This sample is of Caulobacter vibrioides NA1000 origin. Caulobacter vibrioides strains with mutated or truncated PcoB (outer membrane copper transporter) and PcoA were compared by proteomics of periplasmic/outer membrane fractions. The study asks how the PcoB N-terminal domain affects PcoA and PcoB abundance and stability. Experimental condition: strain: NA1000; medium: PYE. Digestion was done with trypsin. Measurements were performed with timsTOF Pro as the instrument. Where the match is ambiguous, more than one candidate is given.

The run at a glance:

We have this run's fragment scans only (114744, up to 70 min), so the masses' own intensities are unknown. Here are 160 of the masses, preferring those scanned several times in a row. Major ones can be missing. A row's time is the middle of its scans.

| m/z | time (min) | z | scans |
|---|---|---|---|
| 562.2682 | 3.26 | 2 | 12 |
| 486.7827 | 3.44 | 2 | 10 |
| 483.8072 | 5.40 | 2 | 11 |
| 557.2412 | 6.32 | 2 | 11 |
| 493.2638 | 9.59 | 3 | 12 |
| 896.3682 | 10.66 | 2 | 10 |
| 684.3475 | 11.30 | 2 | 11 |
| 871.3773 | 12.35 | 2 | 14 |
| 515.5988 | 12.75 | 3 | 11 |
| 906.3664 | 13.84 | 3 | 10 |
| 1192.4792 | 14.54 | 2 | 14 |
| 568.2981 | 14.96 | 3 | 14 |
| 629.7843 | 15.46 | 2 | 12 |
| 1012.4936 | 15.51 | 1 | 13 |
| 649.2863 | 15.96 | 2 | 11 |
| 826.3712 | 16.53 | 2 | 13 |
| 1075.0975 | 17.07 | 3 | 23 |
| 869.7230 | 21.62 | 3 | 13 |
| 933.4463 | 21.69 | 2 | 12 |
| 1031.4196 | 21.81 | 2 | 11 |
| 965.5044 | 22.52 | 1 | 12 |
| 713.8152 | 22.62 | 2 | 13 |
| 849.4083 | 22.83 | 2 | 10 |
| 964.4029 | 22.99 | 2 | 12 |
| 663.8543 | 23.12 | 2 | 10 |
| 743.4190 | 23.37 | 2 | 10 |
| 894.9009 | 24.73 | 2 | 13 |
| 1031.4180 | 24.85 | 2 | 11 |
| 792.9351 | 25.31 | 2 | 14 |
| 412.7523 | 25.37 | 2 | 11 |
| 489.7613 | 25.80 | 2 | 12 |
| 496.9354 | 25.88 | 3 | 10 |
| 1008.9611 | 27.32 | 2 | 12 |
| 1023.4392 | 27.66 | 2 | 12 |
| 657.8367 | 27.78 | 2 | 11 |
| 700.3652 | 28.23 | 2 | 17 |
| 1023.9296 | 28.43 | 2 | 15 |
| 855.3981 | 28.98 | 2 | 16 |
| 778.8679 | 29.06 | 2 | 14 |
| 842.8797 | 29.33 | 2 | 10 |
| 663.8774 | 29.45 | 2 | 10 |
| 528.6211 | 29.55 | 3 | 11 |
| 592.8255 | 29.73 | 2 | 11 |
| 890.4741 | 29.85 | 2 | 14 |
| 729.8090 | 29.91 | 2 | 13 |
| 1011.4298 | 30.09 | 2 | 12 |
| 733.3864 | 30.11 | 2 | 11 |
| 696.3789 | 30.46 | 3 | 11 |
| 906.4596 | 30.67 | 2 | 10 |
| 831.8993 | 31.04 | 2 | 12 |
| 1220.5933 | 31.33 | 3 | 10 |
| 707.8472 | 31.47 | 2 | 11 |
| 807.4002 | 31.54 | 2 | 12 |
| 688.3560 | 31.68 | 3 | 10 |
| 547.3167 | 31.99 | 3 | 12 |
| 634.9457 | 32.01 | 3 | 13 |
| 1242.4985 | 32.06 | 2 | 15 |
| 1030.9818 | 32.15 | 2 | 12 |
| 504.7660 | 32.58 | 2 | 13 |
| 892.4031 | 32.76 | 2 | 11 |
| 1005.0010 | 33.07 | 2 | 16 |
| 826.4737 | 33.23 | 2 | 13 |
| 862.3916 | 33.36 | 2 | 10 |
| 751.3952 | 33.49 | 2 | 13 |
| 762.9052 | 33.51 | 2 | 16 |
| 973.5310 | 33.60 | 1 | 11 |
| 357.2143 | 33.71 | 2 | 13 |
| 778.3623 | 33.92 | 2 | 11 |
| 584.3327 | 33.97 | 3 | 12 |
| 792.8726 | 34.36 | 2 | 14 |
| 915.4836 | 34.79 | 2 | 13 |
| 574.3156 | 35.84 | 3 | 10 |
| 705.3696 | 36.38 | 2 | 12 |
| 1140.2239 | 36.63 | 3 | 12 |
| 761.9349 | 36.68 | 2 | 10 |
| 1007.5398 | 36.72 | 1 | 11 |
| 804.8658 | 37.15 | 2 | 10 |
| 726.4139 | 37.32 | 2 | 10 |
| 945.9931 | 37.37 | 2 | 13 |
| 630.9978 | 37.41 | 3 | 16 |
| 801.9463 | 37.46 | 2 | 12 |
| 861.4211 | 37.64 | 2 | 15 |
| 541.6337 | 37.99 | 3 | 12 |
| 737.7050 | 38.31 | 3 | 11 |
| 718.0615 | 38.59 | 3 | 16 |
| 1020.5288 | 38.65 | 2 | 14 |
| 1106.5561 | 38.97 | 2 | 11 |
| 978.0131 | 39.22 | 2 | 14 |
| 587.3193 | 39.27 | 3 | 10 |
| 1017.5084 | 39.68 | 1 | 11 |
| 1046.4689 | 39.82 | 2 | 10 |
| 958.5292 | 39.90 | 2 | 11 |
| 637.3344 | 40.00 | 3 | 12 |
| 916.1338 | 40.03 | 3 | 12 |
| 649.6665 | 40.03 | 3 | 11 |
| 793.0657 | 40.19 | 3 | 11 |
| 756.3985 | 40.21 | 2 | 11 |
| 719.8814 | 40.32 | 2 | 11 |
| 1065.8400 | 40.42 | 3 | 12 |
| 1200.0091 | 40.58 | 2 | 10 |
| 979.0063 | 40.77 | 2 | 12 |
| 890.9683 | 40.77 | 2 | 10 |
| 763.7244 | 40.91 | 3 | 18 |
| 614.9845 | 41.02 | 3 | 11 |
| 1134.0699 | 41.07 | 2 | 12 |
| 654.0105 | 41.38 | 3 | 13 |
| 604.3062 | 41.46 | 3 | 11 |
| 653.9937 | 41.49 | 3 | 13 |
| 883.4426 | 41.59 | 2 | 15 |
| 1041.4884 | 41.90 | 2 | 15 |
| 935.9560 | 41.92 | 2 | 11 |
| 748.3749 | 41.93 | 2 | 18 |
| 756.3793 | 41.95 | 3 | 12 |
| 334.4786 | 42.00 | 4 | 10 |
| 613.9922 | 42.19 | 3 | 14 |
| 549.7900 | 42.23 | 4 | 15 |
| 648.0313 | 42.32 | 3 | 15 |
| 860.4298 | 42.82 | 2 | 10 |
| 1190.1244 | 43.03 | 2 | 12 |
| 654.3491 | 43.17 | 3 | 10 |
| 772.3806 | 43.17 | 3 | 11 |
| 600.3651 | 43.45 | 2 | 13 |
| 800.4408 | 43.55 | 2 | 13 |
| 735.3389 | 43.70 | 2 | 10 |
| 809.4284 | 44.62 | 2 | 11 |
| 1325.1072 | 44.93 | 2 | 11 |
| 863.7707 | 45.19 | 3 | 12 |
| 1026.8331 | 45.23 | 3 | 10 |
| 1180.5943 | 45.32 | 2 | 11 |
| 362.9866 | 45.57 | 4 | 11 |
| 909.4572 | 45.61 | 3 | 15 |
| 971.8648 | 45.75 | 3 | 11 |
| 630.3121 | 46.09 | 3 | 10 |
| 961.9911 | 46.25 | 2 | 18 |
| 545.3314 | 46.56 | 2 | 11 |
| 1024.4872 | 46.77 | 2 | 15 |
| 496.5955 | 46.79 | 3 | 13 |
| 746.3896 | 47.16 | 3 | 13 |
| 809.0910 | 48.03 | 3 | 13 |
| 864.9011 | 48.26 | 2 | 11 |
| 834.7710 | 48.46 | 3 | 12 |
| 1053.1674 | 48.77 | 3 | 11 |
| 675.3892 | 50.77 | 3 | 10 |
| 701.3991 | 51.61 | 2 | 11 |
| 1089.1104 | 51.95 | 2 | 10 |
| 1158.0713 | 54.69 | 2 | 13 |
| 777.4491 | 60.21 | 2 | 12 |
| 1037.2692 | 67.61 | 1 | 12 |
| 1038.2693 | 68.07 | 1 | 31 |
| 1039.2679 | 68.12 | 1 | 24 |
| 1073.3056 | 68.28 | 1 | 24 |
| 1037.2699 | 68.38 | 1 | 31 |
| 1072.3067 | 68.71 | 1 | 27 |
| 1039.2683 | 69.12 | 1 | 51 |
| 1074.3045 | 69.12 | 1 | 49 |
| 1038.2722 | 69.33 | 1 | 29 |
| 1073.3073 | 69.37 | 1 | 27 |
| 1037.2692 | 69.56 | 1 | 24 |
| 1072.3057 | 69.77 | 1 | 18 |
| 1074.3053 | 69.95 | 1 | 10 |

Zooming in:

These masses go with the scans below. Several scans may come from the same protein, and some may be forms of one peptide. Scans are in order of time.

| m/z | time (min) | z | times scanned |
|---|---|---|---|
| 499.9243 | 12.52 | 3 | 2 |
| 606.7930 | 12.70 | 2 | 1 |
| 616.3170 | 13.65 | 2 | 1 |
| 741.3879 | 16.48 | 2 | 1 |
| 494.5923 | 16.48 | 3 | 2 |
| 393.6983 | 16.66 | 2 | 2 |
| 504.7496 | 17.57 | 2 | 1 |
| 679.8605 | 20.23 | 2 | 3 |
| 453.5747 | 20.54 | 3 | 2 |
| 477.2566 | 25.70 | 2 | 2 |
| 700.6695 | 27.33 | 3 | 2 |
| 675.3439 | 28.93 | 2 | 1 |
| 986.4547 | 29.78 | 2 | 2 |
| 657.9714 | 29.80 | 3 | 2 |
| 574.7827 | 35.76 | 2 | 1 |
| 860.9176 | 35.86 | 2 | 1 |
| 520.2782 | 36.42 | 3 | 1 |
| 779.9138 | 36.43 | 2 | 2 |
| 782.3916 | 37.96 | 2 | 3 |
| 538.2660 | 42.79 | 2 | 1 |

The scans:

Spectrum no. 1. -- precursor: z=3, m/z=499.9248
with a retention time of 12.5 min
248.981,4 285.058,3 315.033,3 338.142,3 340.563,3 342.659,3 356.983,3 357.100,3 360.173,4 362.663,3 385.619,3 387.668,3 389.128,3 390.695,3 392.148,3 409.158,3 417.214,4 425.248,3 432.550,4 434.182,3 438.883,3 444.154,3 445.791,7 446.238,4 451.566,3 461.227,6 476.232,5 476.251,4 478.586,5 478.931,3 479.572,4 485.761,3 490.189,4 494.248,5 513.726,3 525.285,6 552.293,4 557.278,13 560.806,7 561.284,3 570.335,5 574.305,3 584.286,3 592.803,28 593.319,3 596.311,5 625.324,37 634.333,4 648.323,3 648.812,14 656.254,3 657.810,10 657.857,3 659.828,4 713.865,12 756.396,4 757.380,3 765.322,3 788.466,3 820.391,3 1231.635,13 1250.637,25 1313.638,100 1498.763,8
Labelled peaks:
- y6, 634.333
- y8, 820.391
- y10++, 557.278
- y11++, 592.803
- y12, 1313.638
- y13++, 713.865
- b9++, 461.227
- y6-CH4SO, 570.335
- y8-CH4SO, 756.396
- y10-CH4SO++, 525.285
- y11-NH3++, 584.286
- y12-H2O++, 648.323
- y12-NH3++, 648.812
- p-NH3+++, 494.248
Best candidate: ALEAHRGEGAAM[+15.9949]LR 99%
Protein: Cbb3-type cytochrome c oxidase subunit (ccoP, A0A0H3C806)

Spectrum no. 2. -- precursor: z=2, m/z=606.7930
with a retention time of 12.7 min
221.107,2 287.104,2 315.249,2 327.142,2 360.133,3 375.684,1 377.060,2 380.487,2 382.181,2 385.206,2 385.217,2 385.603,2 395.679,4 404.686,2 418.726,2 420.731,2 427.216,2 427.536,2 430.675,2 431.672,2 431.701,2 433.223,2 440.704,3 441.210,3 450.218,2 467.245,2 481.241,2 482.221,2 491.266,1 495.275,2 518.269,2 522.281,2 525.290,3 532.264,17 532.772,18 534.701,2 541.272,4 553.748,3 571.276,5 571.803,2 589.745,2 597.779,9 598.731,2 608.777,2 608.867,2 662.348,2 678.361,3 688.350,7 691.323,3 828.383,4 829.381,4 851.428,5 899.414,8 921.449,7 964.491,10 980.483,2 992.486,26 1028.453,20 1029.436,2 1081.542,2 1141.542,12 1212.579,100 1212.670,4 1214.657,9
Compared with scan 1, this peptide measures about 285.18 Da lighter. Moved by the same mass, divided by the ion's charge: that scan's y11++ to 450.218 (y9++ here), y12 to 1028.453 (y10 here), y13++ to 571.276 (y11++ here).
Labelled peaks:
- y7, 691.323
- y8, 828.383
- y9, 899.414
- y9++, 450.218
- y10, 1028.453
- y11, 1141.542
- y11++, 571.276
- b4, 385.206
- b6, 678.361
- b9, 921.449
- b10, 992.486
- b11++, 532.264
- y9-H2O++, 441.210
- a10, 964.491
- p-H2O++, 597.779
- p, 1212.579
Best candidate: ALEAHRGEGAAM 99%
Protein: Cbb3-type cytochrome c oxidase subunit (ccoP, A0A0H3C806)

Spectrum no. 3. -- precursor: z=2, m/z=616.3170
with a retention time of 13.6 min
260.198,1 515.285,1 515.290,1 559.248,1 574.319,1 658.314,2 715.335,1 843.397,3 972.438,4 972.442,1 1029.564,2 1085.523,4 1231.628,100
Labelled peaks:
- y2, 260.198
- y5, 574.319
- y9, 1029.564
- y9++, 515.290
- b5, 559.248
- b6, 658.314
- b7, 715.335
- b8, 843.397
- b9, 972.438
- b10, 1085.523
- p, 1231.628
Best candidate: SDRAEVGQELK 99%
Protein: Cbb3-type cytochrome c oxidase subunit (ccoP, A0A0H3C806)

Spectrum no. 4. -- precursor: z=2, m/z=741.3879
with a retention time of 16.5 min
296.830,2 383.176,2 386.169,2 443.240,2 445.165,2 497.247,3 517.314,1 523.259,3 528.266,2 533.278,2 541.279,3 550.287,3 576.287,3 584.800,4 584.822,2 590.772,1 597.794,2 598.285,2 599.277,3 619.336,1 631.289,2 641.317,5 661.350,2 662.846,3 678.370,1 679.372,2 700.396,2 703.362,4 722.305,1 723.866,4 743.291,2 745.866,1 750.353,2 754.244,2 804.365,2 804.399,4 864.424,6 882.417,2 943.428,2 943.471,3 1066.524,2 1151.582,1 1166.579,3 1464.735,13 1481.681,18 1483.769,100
Labelled peaks:
- y8, 804.399
- y11++, 584.800
- b6, 678.370
- b8, 864.424
- b12++, 597.794
- y9-NH3, 943.471
- y11-NH3, 1151.582
- y11-NH3++, 576.287
- b6-NH3, 661.350
- b11-H2O++, 523.259
Best candidate: ALEAHRGEGAAMLR 90%
Protein: Cbb3-type cytochrome c oxidase subunit (ccoP, A0A0H3C806)

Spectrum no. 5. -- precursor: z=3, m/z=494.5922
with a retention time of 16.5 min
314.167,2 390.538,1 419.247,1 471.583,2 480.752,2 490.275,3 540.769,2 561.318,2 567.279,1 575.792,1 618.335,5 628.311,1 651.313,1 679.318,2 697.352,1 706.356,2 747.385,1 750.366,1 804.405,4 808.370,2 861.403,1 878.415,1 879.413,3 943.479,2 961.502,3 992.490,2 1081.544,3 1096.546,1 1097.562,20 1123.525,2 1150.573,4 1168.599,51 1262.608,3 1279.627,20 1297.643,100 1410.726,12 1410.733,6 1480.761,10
Against scan 1, this peptide measures about 16.00 Da lighter. Shifted by that mass: scan 1's y6 to 618.335, y8 to 804.405, y12 to 1297.643.
Labelled peaks:
- y3, 419.247
- y4, 490.275
- y5, 561.318
- y6, 618.335
- y7, 747.385
- y8, 804.405
- y9++, 480.752
- y10, 1097.562
- y11, 1168.599
- y12, 1297.643
- y13, 1410.726
- b3, 314.167
- b10, 992.490
- y9-NH3, 943.479
- y10-NH3++, 540.769
- y11-H2O, 1150.573
- y11-H2O++, 575.792
- y12-H2O, 1279.627
- y13-NH3++, 697.352
Best candidate: ALEAHRGEGAAMLR 99%
Protein: Cbb3-type cytochrome c oxidase subunit (ccoP, A0A0H3C806)

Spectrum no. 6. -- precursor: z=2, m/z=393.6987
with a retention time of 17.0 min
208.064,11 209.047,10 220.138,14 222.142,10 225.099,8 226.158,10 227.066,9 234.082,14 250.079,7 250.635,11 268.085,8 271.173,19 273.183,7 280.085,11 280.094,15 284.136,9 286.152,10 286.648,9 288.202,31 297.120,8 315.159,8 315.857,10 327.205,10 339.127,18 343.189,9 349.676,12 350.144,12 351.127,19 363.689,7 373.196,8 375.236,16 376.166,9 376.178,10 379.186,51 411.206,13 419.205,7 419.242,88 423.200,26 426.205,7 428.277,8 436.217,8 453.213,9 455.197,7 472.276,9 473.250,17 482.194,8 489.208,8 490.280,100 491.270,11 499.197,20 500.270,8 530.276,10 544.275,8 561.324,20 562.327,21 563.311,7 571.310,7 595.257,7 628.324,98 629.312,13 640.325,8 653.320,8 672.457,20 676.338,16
Against scan 5, the neutral mass is about 695.37 Da lighter. Recurring here: scan 5's y3, y4 and y5. Moved by the same mass: scan 5's b10 to 297.120 (b4 here).
Labelled peaks:
- y2, 288.202
- y3, 419.242
- y4, 490.280
- y5, 561.324
- b4, 297.120
- b6, 499.197
- y2-NH3, 271.173
- y4-NH3, 473.250
- b5-H2O, 350.144
Best candidate: GE[-18.0106]GAAMLR 85%
Protein: Cbb3-type cytochrome c oxidase subunit (ccoP, A0A0H3C806)

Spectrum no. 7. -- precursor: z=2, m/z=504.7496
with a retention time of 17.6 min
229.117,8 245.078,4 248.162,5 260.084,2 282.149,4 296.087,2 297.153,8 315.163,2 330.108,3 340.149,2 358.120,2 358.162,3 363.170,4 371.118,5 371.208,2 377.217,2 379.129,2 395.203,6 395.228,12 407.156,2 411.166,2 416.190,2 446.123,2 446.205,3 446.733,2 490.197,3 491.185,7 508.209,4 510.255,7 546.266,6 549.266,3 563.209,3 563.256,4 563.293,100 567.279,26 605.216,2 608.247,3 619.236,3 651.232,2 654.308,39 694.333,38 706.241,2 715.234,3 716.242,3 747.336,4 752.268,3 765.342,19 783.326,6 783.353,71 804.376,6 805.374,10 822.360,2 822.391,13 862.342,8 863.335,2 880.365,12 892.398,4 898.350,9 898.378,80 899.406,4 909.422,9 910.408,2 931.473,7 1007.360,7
Labelled peaks:
- y3, 395.203
- y5, 563.293
- y5++, 282.149
- y6, 694.333
- y7, 822.391
- y8, 909.422
- b3, 315.163
- b4, 446.205
- y5-NH3, 546.266
- y8-NH3, 892.398
- b3-H2O, 297.153
Best candidate: VSQMPAYGR 99%
Protein: Cbb3-type cytochrome c oxidase subunit (ccoP, A0A0H3C806)

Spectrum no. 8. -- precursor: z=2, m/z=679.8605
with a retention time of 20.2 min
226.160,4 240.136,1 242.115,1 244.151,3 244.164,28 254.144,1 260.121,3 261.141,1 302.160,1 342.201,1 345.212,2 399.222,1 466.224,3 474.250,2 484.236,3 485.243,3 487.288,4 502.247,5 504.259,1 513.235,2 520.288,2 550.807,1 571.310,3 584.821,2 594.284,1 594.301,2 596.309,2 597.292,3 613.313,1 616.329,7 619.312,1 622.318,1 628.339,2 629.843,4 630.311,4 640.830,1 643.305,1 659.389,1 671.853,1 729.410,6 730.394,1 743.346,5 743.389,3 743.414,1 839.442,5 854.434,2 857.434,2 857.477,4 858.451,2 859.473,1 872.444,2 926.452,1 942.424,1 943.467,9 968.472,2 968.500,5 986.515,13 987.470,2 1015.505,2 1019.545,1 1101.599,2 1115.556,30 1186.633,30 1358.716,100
Labelled peaks:
- y2, 244.164
- y4, 487.288
- y5, 616.329
- y6, 729.410
- y7, 857.477
- y8, 986.515
- y10, 1186.633
- b3, 260.121
- b5, 502.247
- b6, 630.311
- b7, 743.389
- b8, 872.444
- b10, 1115.556
- y8-H2O, 968.500
- y8-NH3++, 485.243
- y10-H2O++, 584.821
- b3-H2O, 242.115
- b5-H2O, 484.236
- b8-H2O, 854.434
- p, 1358.716
Best candidate: TASLEQIEKDPK 99%
Protein: Cbb3-type cytochrome c oxidase subunit (ccoP, A0A0H3C806)

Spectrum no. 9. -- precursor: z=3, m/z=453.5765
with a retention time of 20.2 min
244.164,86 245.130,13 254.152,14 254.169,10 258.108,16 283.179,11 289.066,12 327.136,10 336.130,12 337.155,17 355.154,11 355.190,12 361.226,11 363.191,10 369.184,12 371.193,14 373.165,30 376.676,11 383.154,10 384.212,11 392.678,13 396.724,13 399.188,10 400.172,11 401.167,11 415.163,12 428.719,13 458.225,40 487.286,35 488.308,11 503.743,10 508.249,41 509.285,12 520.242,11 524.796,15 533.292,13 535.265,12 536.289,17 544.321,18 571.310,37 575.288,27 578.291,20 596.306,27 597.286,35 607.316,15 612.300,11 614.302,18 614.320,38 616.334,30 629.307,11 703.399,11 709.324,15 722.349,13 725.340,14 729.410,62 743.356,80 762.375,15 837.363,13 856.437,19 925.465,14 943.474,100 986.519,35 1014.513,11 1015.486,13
Same neutral mass as scan 8, in a different charge state and at about the same time. Recurring here: scan 8's y2, y4, y5, y6 and y8.
Labelled peaks:
- y2, 244.164
- y4, 487.286
- y5, 616.334
- y6, 729.410
- y8, 986.519
- b6-H2O, 612.300
Best candidate: TASLEQIEKDPK 90%
Protein: Cbb3-type cytochrome c oxidase subunit (ccoP, A0A0H3C806)

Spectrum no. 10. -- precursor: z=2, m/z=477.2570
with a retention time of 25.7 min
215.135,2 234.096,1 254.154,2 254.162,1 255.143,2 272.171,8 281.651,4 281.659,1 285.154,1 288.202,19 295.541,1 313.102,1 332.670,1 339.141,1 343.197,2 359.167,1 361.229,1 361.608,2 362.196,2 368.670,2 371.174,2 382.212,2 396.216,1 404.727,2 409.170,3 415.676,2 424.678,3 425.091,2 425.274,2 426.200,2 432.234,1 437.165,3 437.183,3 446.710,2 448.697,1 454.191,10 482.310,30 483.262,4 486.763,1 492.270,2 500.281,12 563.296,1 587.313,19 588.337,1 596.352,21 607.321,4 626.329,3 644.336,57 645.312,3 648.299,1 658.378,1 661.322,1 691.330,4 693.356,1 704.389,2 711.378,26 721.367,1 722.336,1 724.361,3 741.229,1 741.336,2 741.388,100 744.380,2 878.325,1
Labelled peaks:
- y2, 272.171
- y4, 482.310
- y5, 596.352
- y6, 711.378
- y2-H2O, 254.162
- y2-NH3, 255.143
- y6-H2O, 693.356
- b4-H2O, 454.191
Best candidate: ELDNPLPR 99%
Protein: Cbb3-type cytochrome c oxidase subunit (ccoP, A0A0H3C806)
Probably mixed in: VLPGSPDLR (2+, m/z 477.27): y2 288.202, y4 500.281, y5 587.313, y6 644.336, y7 741.388

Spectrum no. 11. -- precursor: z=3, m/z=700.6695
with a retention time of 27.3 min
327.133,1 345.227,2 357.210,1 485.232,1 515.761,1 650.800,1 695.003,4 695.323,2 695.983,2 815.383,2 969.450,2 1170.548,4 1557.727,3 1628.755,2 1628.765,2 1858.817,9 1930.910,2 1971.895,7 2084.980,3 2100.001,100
Labelled peaks:
- y3, 345.227
- y8, 969.450
- y8++, 485.232
- y11++, 650.800
- y14, 1557.727
- y15, 1628.765
- y17, 1858.817
- y18, 1971.895
- b3, 357.210
- b10++, 515.761
- b12-H2O, 1170.548
- p-NH3+++, 695.003
- p, 2100.001
Best candidate: KIDDATGVETTGHEWDGIR 99%
Protein: Cbb3-type cytochrome c oxidase subunit (ccoP, A0A0H3C806)

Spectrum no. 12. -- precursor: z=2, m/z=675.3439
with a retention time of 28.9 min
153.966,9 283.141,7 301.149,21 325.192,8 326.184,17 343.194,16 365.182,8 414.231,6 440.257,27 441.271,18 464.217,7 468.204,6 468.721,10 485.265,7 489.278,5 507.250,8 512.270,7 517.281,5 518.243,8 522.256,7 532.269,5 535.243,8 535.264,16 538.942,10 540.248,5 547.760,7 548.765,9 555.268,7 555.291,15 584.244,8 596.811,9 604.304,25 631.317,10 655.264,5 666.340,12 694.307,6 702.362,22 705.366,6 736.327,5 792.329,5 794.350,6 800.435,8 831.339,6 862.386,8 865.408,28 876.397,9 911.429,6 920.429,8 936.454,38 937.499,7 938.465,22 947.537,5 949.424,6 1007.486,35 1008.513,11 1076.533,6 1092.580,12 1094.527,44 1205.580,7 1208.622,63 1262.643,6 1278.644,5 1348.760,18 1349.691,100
Labelled peaks:
- y4, 440.257
- y5, 555.291
- y6, 702.362
- y7, 865.408
- y8, 936.454
- y8++, 468.721
- y9, 1007.486
- y10, 1094.527
- y10++, 547.760
- y11++, 604.304
- y12, 1278.644
- b4, 343.194
- b5, 414.231
- b6, 485.265
- y10-H2O, 1076.533
- y12-NH3++, 631.317
- b4-H2O, 325.192
- p-H2O++, 666.340
Best candidate: AAISAAYFDHGVK 99%
Protein: ornithine decarboxylase (CCNA_00365, A0A0H3C6N1)

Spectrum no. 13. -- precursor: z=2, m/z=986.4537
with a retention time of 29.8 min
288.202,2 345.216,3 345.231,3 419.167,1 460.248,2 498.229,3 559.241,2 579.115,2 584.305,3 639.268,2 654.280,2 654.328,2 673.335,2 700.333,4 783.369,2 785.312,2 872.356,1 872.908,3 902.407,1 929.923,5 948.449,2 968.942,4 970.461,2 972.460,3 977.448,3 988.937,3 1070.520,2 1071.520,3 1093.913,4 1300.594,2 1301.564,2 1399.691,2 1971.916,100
Labelled peaks:
- y2, 288.202
- y3, 345.231
- y4, 460.248
- y9, 1070.520
- y11, 1300.594
- y12++, 700.333
- y17++, 929.923
- b9, 902.407
- b5-H2O, 498.229
- p-H2O++, 977.448
- p, 1971.916
Best candidate: IDDATGVETTGHEWDGIR 90%
Protein: Cbb3-type cytochrome c oxidase subunit (ccoP, A0A0H3C806)

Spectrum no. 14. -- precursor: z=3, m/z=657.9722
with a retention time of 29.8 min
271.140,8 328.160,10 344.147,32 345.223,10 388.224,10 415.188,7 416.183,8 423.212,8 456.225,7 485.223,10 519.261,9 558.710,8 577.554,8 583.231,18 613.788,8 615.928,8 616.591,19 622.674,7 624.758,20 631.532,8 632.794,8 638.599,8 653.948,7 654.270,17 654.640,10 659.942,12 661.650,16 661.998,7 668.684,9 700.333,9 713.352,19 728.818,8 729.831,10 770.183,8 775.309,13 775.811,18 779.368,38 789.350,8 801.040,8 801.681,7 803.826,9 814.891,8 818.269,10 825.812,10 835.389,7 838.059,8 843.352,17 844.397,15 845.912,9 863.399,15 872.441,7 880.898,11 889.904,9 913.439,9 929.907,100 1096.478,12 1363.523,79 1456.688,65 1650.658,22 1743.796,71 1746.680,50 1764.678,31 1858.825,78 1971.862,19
Same neutral mass as scan 13, at another charge and at about the same time. The peaks in common include scan 13's y3, y12++ and y17++.
Labelled peaks:
- y3, 345.223
- y8++, 485.223
- y12++, 700.333
- y13, 1456.688
- y14++, 779.368
- y15++, 814.891
- y16, 1743.796
- y17, 1858.825
- y17++, 929.907
- b3, 344.147
- b4, 415.188
- y16-H2O++, 863.399
Best candidate: IDDATGVETTGHEWDGIR 90%
Protein: Cbb3-type cytochrome c oxidase subunit (ccoP, A0A0H3C806)

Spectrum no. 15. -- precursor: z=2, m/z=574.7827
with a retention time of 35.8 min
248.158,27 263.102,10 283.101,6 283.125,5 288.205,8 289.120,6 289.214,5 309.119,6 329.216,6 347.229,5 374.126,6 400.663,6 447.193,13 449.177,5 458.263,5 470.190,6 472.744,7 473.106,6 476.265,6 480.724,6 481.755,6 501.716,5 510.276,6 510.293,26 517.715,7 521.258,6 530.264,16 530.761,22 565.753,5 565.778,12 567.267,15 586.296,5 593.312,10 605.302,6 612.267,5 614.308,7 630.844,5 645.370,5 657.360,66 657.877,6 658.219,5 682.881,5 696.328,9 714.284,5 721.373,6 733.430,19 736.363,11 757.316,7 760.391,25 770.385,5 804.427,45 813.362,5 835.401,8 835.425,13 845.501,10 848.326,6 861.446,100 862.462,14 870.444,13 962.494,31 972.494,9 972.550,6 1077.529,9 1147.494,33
Labelled peaks:
- y2, 248.158
- y3, 347.229
- y4, 510.293
- y5, 657.360
- y6, 804.427
- y7, 861.446
- y8, 962.494
- y8++, 481.755
- y9, 1077.529
- y3-H2O, 329.216
- y8-H2O++, 472.744
- y9-H2O++, 530.264
- y9-NH3++, 530.761
- p-H2O++, 565.778
Best candidate: ADTGFFYVTK 99%
Protein: Large ribosomal subunit protein bL33 (rpmG, B8GZL9)

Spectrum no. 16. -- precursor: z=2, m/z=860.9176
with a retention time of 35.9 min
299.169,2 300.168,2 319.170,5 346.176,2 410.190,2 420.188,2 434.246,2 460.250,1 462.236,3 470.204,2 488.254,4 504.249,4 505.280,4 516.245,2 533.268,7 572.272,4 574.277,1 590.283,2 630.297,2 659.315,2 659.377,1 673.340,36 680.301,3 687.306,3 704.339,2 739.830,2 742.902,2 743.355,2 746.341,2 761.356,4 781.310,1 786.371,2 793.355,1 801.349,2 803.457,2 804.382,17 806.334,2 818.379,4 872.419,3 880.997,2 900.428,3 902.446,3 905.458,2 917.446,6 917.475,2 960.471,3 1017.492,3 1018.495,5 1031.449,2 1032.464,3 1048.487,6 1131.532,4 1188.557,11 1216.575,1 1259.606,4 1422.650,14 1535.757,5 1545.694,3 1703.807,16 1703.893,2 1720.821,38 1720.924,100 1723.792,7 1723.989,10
Labelled peaks:
- y3, 319.170
- y6, 673.340
- y7, 804.382
- y9, 960.471
- y10, 1017.492
- y11, 1131.532
- y12, 1188.557
- y13, 1259.606
- y13++, 630.297
- y14, 1422.650
- y15, 1535.757
- b3, 299.169
- b4, 462.236
- b5, 533.268
- b7, 704.339
- b8, 761.356
- b9, 818.379
- b10, 917.446
- b11, 1048.487
- b13, 1216.575
- y7-H2O, 786.371
- b5-NH3, 516.245
- b7-NH3, 687.306
- b8-H2O, 743.355
- b9-NH3, 801.349
- b10-NH3, 900.428
- b11-NH3, 1031.449
- a5, 505.280
- p, 1720.821
Best candidate: GQIYAGNGGVMPAWSGR 99%
Protein: Cbb3-type cytochrome c oxidase subunit (ccoP, A0A0H3C806)

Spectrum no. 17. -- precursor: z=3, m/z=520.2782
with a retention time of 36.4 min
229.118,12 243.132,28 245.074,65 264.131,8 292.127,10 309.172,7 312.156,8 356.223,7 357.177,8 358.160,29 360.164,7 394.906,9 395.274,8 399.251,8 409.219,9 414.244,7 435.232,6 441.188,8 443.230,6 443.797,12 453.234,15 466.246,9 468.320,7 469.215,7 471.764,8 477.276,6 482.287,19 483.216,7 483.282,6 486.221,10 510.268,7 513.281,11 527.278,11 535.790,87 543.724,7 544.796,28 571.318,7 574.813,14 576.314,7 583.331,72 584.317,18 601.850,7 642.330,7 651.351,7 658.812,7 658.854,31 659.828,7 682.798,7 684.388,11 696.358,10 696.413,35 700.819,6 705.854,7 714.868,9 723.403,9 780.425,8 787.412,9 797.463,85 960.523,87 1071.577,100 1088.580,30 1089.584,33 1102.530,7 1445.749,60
Labelled peaks:
- y4, 482.287
- y5, 583.331
- y6, 696.413
- y7, 797.463
- y8, 960.523
- y9, 1088.580
- y9++, 544.796
- y11++, 658.854
- y12, 1445.749
- b2, 243.132
- b3, 358.160
- y7-NH3, 780.425
- y8-H2O++, 471.764
- y9-H2O++, 535.790
- y12-NH3++, 714.868
- b4-H2O, 453.234
- int. DI, 229.118
- int. ED, 245.074
- int. QY, 292.127
- int. DIQ, 357.177
- int. ITHG, 409.219
- int. EDIQ, 486.221
- y9 isotope, 1089.584
Best candidate: LEDIQYTITHGIR 99%
Protein: Cbb3-type cytochrome c oxidase subunit (ccoP, A0A0H3C806)

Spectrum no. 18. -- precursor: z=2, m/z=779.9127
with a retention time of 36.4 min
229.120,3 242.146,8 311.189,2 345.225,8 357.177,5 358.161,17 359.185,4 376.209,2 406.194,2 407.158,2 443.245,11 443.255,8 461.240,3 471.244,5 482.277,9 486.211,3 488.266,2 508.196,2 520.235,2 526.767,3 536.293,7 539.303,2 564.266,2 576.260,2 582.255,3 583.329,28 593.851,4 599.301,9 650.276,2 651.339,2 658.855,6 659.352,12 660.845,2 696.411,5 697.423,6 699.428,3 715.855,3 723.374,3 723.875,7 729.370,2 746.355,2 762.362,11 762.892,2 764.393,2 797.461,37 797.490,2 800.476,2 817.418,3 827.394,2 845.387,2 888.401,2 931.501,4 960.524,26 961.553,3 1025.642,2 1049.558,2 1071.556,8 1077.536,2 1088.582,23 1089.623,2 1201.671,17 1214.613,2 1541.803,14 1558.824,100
Same neutral mass as scan 17, at another charge and at about the same time. The peaks in common include that scan's b3, y4, y5, y6, y7, y8, y9 and y11++.
Labelled peaks:
- y3, 345.225
- y4, 482.277
- y5, 583.329
- y6, 696.411
- y7, 797.461
- y8, 960.524
- y9, 1088.582
- y10, 1201.671
- y11++, 658.855
- y12++, 723.374
- b3, 358.161
- b4, 471.244
- b5, 599.301
- b6, 762.362
- b9, 1077.536
- b10, 1214.613
- y9-NH3, 1071.556
- y9-NH3++, 536.293
- p, 1558.824
- int. DIQ, 357.177
- int. DIQY, 520.235
Best candidate: LEDIQYTITHGIR 99%
Protein: Cbb3-type cytochrome c oxidase subunit (ccoP, A0A0H3C806)

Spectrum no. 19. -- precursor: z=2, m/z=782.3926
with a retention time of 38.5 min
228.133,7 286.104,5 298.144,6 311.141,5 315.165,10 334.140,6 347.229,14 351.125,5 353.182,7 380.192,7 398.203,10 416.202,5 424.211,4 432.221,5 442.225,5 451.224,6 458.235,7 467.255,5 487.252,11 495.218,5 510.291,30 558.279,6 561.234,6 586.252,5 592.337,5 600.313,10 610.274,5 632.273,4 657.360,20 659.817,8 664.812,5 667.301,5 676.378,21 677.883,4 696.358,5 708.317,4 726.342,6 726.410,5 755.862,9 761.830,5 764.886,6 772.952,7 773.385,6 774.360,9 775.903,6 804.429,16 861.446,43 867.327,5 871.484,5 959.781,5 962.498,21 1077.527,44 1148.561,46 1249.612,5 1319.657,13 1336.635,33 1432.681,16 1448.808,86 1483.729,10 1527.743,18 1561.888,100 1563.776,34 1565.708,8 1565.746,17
Compared with scan 15, the neutral mass is about 415.22 Da heavier. Shared peaks include scan 15's y3, y4, y5, y6, y7, y8 and y9.
Labelled peaks:
- y3, 347.229
- y4, 510.291
- y5, 657.360
- y6, 804.429
- y7, 861.446
- y8, 962.498
- y9, 1077.527
- y10, 1148.561
- y11, 1249.612
- y12, 1336.635
- b2, 228.133
- b3, 315.165
- b5, 487.252
- y12-H2O++, 659.817
- y13-H2O, 1432.681
- b3-NH3, 298.144
- b4-H2O, 398.203
- p-H2O++, 773.385
- p, 1563.776
- int. FY, 311.141
Best candidate: LNSTADTGFFYVTK 99%
Protein: Large ribosomal subunit protein bL33 (rpmG, B8GZL9)

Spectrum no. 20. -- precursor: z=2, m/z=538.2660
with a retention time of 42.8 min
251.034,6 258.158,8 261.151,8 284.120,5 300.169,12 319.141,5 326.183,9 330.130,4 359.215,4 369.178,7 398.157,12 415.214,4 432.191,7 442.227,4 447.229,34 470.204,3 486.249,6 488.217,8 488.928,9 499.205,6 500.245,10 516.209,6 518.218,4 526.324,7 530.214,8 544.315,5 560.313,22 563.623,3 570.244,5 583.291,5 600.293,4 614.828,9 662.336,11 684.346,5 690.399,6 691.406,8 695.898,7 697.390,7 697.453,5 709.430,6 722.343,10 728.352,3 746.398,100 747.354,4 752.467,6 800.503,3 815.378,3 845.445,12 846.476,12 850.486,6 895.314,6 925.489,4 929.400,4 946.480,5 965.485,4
Labelled peaks:
- y3, 261.151
- y4, 447.229
- y5, 560.313
- y6, 746.398
- y7, 845.445
- b3, 330.130
- b4, 516.209
- b6, 815.378
- b8, 929.400
- int. WLW, 486.249
Best candidate: DDVWLWGGK 99%
Protein: Cbb3-type cytochrome c oxidase subunit (ccoP, A0A0H3C806)

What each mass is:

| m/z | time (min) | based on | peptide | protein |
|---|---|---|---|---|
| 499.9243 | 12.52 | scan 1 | ALEAHRGEGAAM[+15.9949]LR | ccoP |
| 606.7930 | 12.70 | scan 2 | ALEAHRGEGAAM | ccoP |
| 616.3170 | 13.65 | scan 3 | SDRAEVGQELK | ccoP |
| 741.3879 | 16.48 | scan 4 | ALEAHRGEGAAMLR | ccoP |
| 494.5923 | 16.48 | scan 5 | ALEAHRGEGAAMLR | ccoP |
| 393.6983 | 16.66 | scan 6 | GE[-18.0106]GAAMLR | ccoP |
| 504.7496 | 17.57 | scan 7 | VSQMPAYGR | ccoP |
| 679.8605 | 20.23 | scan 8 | TASLEQIEKDPK | ccoP |
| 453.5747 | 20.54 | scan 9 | TASLEQIEKDPK | ccoP |
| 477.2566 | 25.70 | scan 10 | ELDNPLPR | ccoP |
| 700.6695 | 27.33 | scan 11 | KIDDATGVETTGHEWDGIR | ccoP |
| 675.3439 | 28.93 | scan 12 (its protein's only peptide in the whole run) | AAISAAYFDHGVK | ornithine decarboxylase (A0A0H3C6N1) (rests on one peptide) |
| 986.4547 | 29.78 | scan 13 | IDDATGVETTGHEWDGIR | ccoP |
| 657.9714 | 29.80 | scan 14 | IDDATGVETTGHEWDGIR | ccoP |
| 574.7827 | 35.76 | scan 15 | ADTGFFYVTK | rpmG |
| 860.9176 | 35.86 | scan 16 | GQIYAGNGGVMPAWSGR | ccoP |
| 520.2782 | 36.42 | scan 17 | LEDIQYTITHGIR | ccoP |
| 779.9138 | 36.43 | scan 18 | LEDIQYTITHGIR | ccoP |
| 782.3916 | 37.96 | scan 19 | LNSTADTGFFYVTK | rpmG |
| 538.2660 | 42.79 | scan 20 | DDVWLWGGK | ccoP |

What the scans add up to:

- Scans 1, 2, 3, 4, 5, 6, 7, 8, 9, 10, 11, 13, 14, 16, 17, 18 and 20: 12 peptides of Cbb3-type cytochrome c oxidase subunit (ccoP, A0A0H3C806). These scans cover residues 5-31, 68-104, 140-161, 169-177 and 252-268 of its 288 residues.
- Scans 15 and 19: 2 peptides of Large ribosomal subunit protein bL33 (rpmG, B8GZL9). These scans cover residues 11-24 of its 55 residues.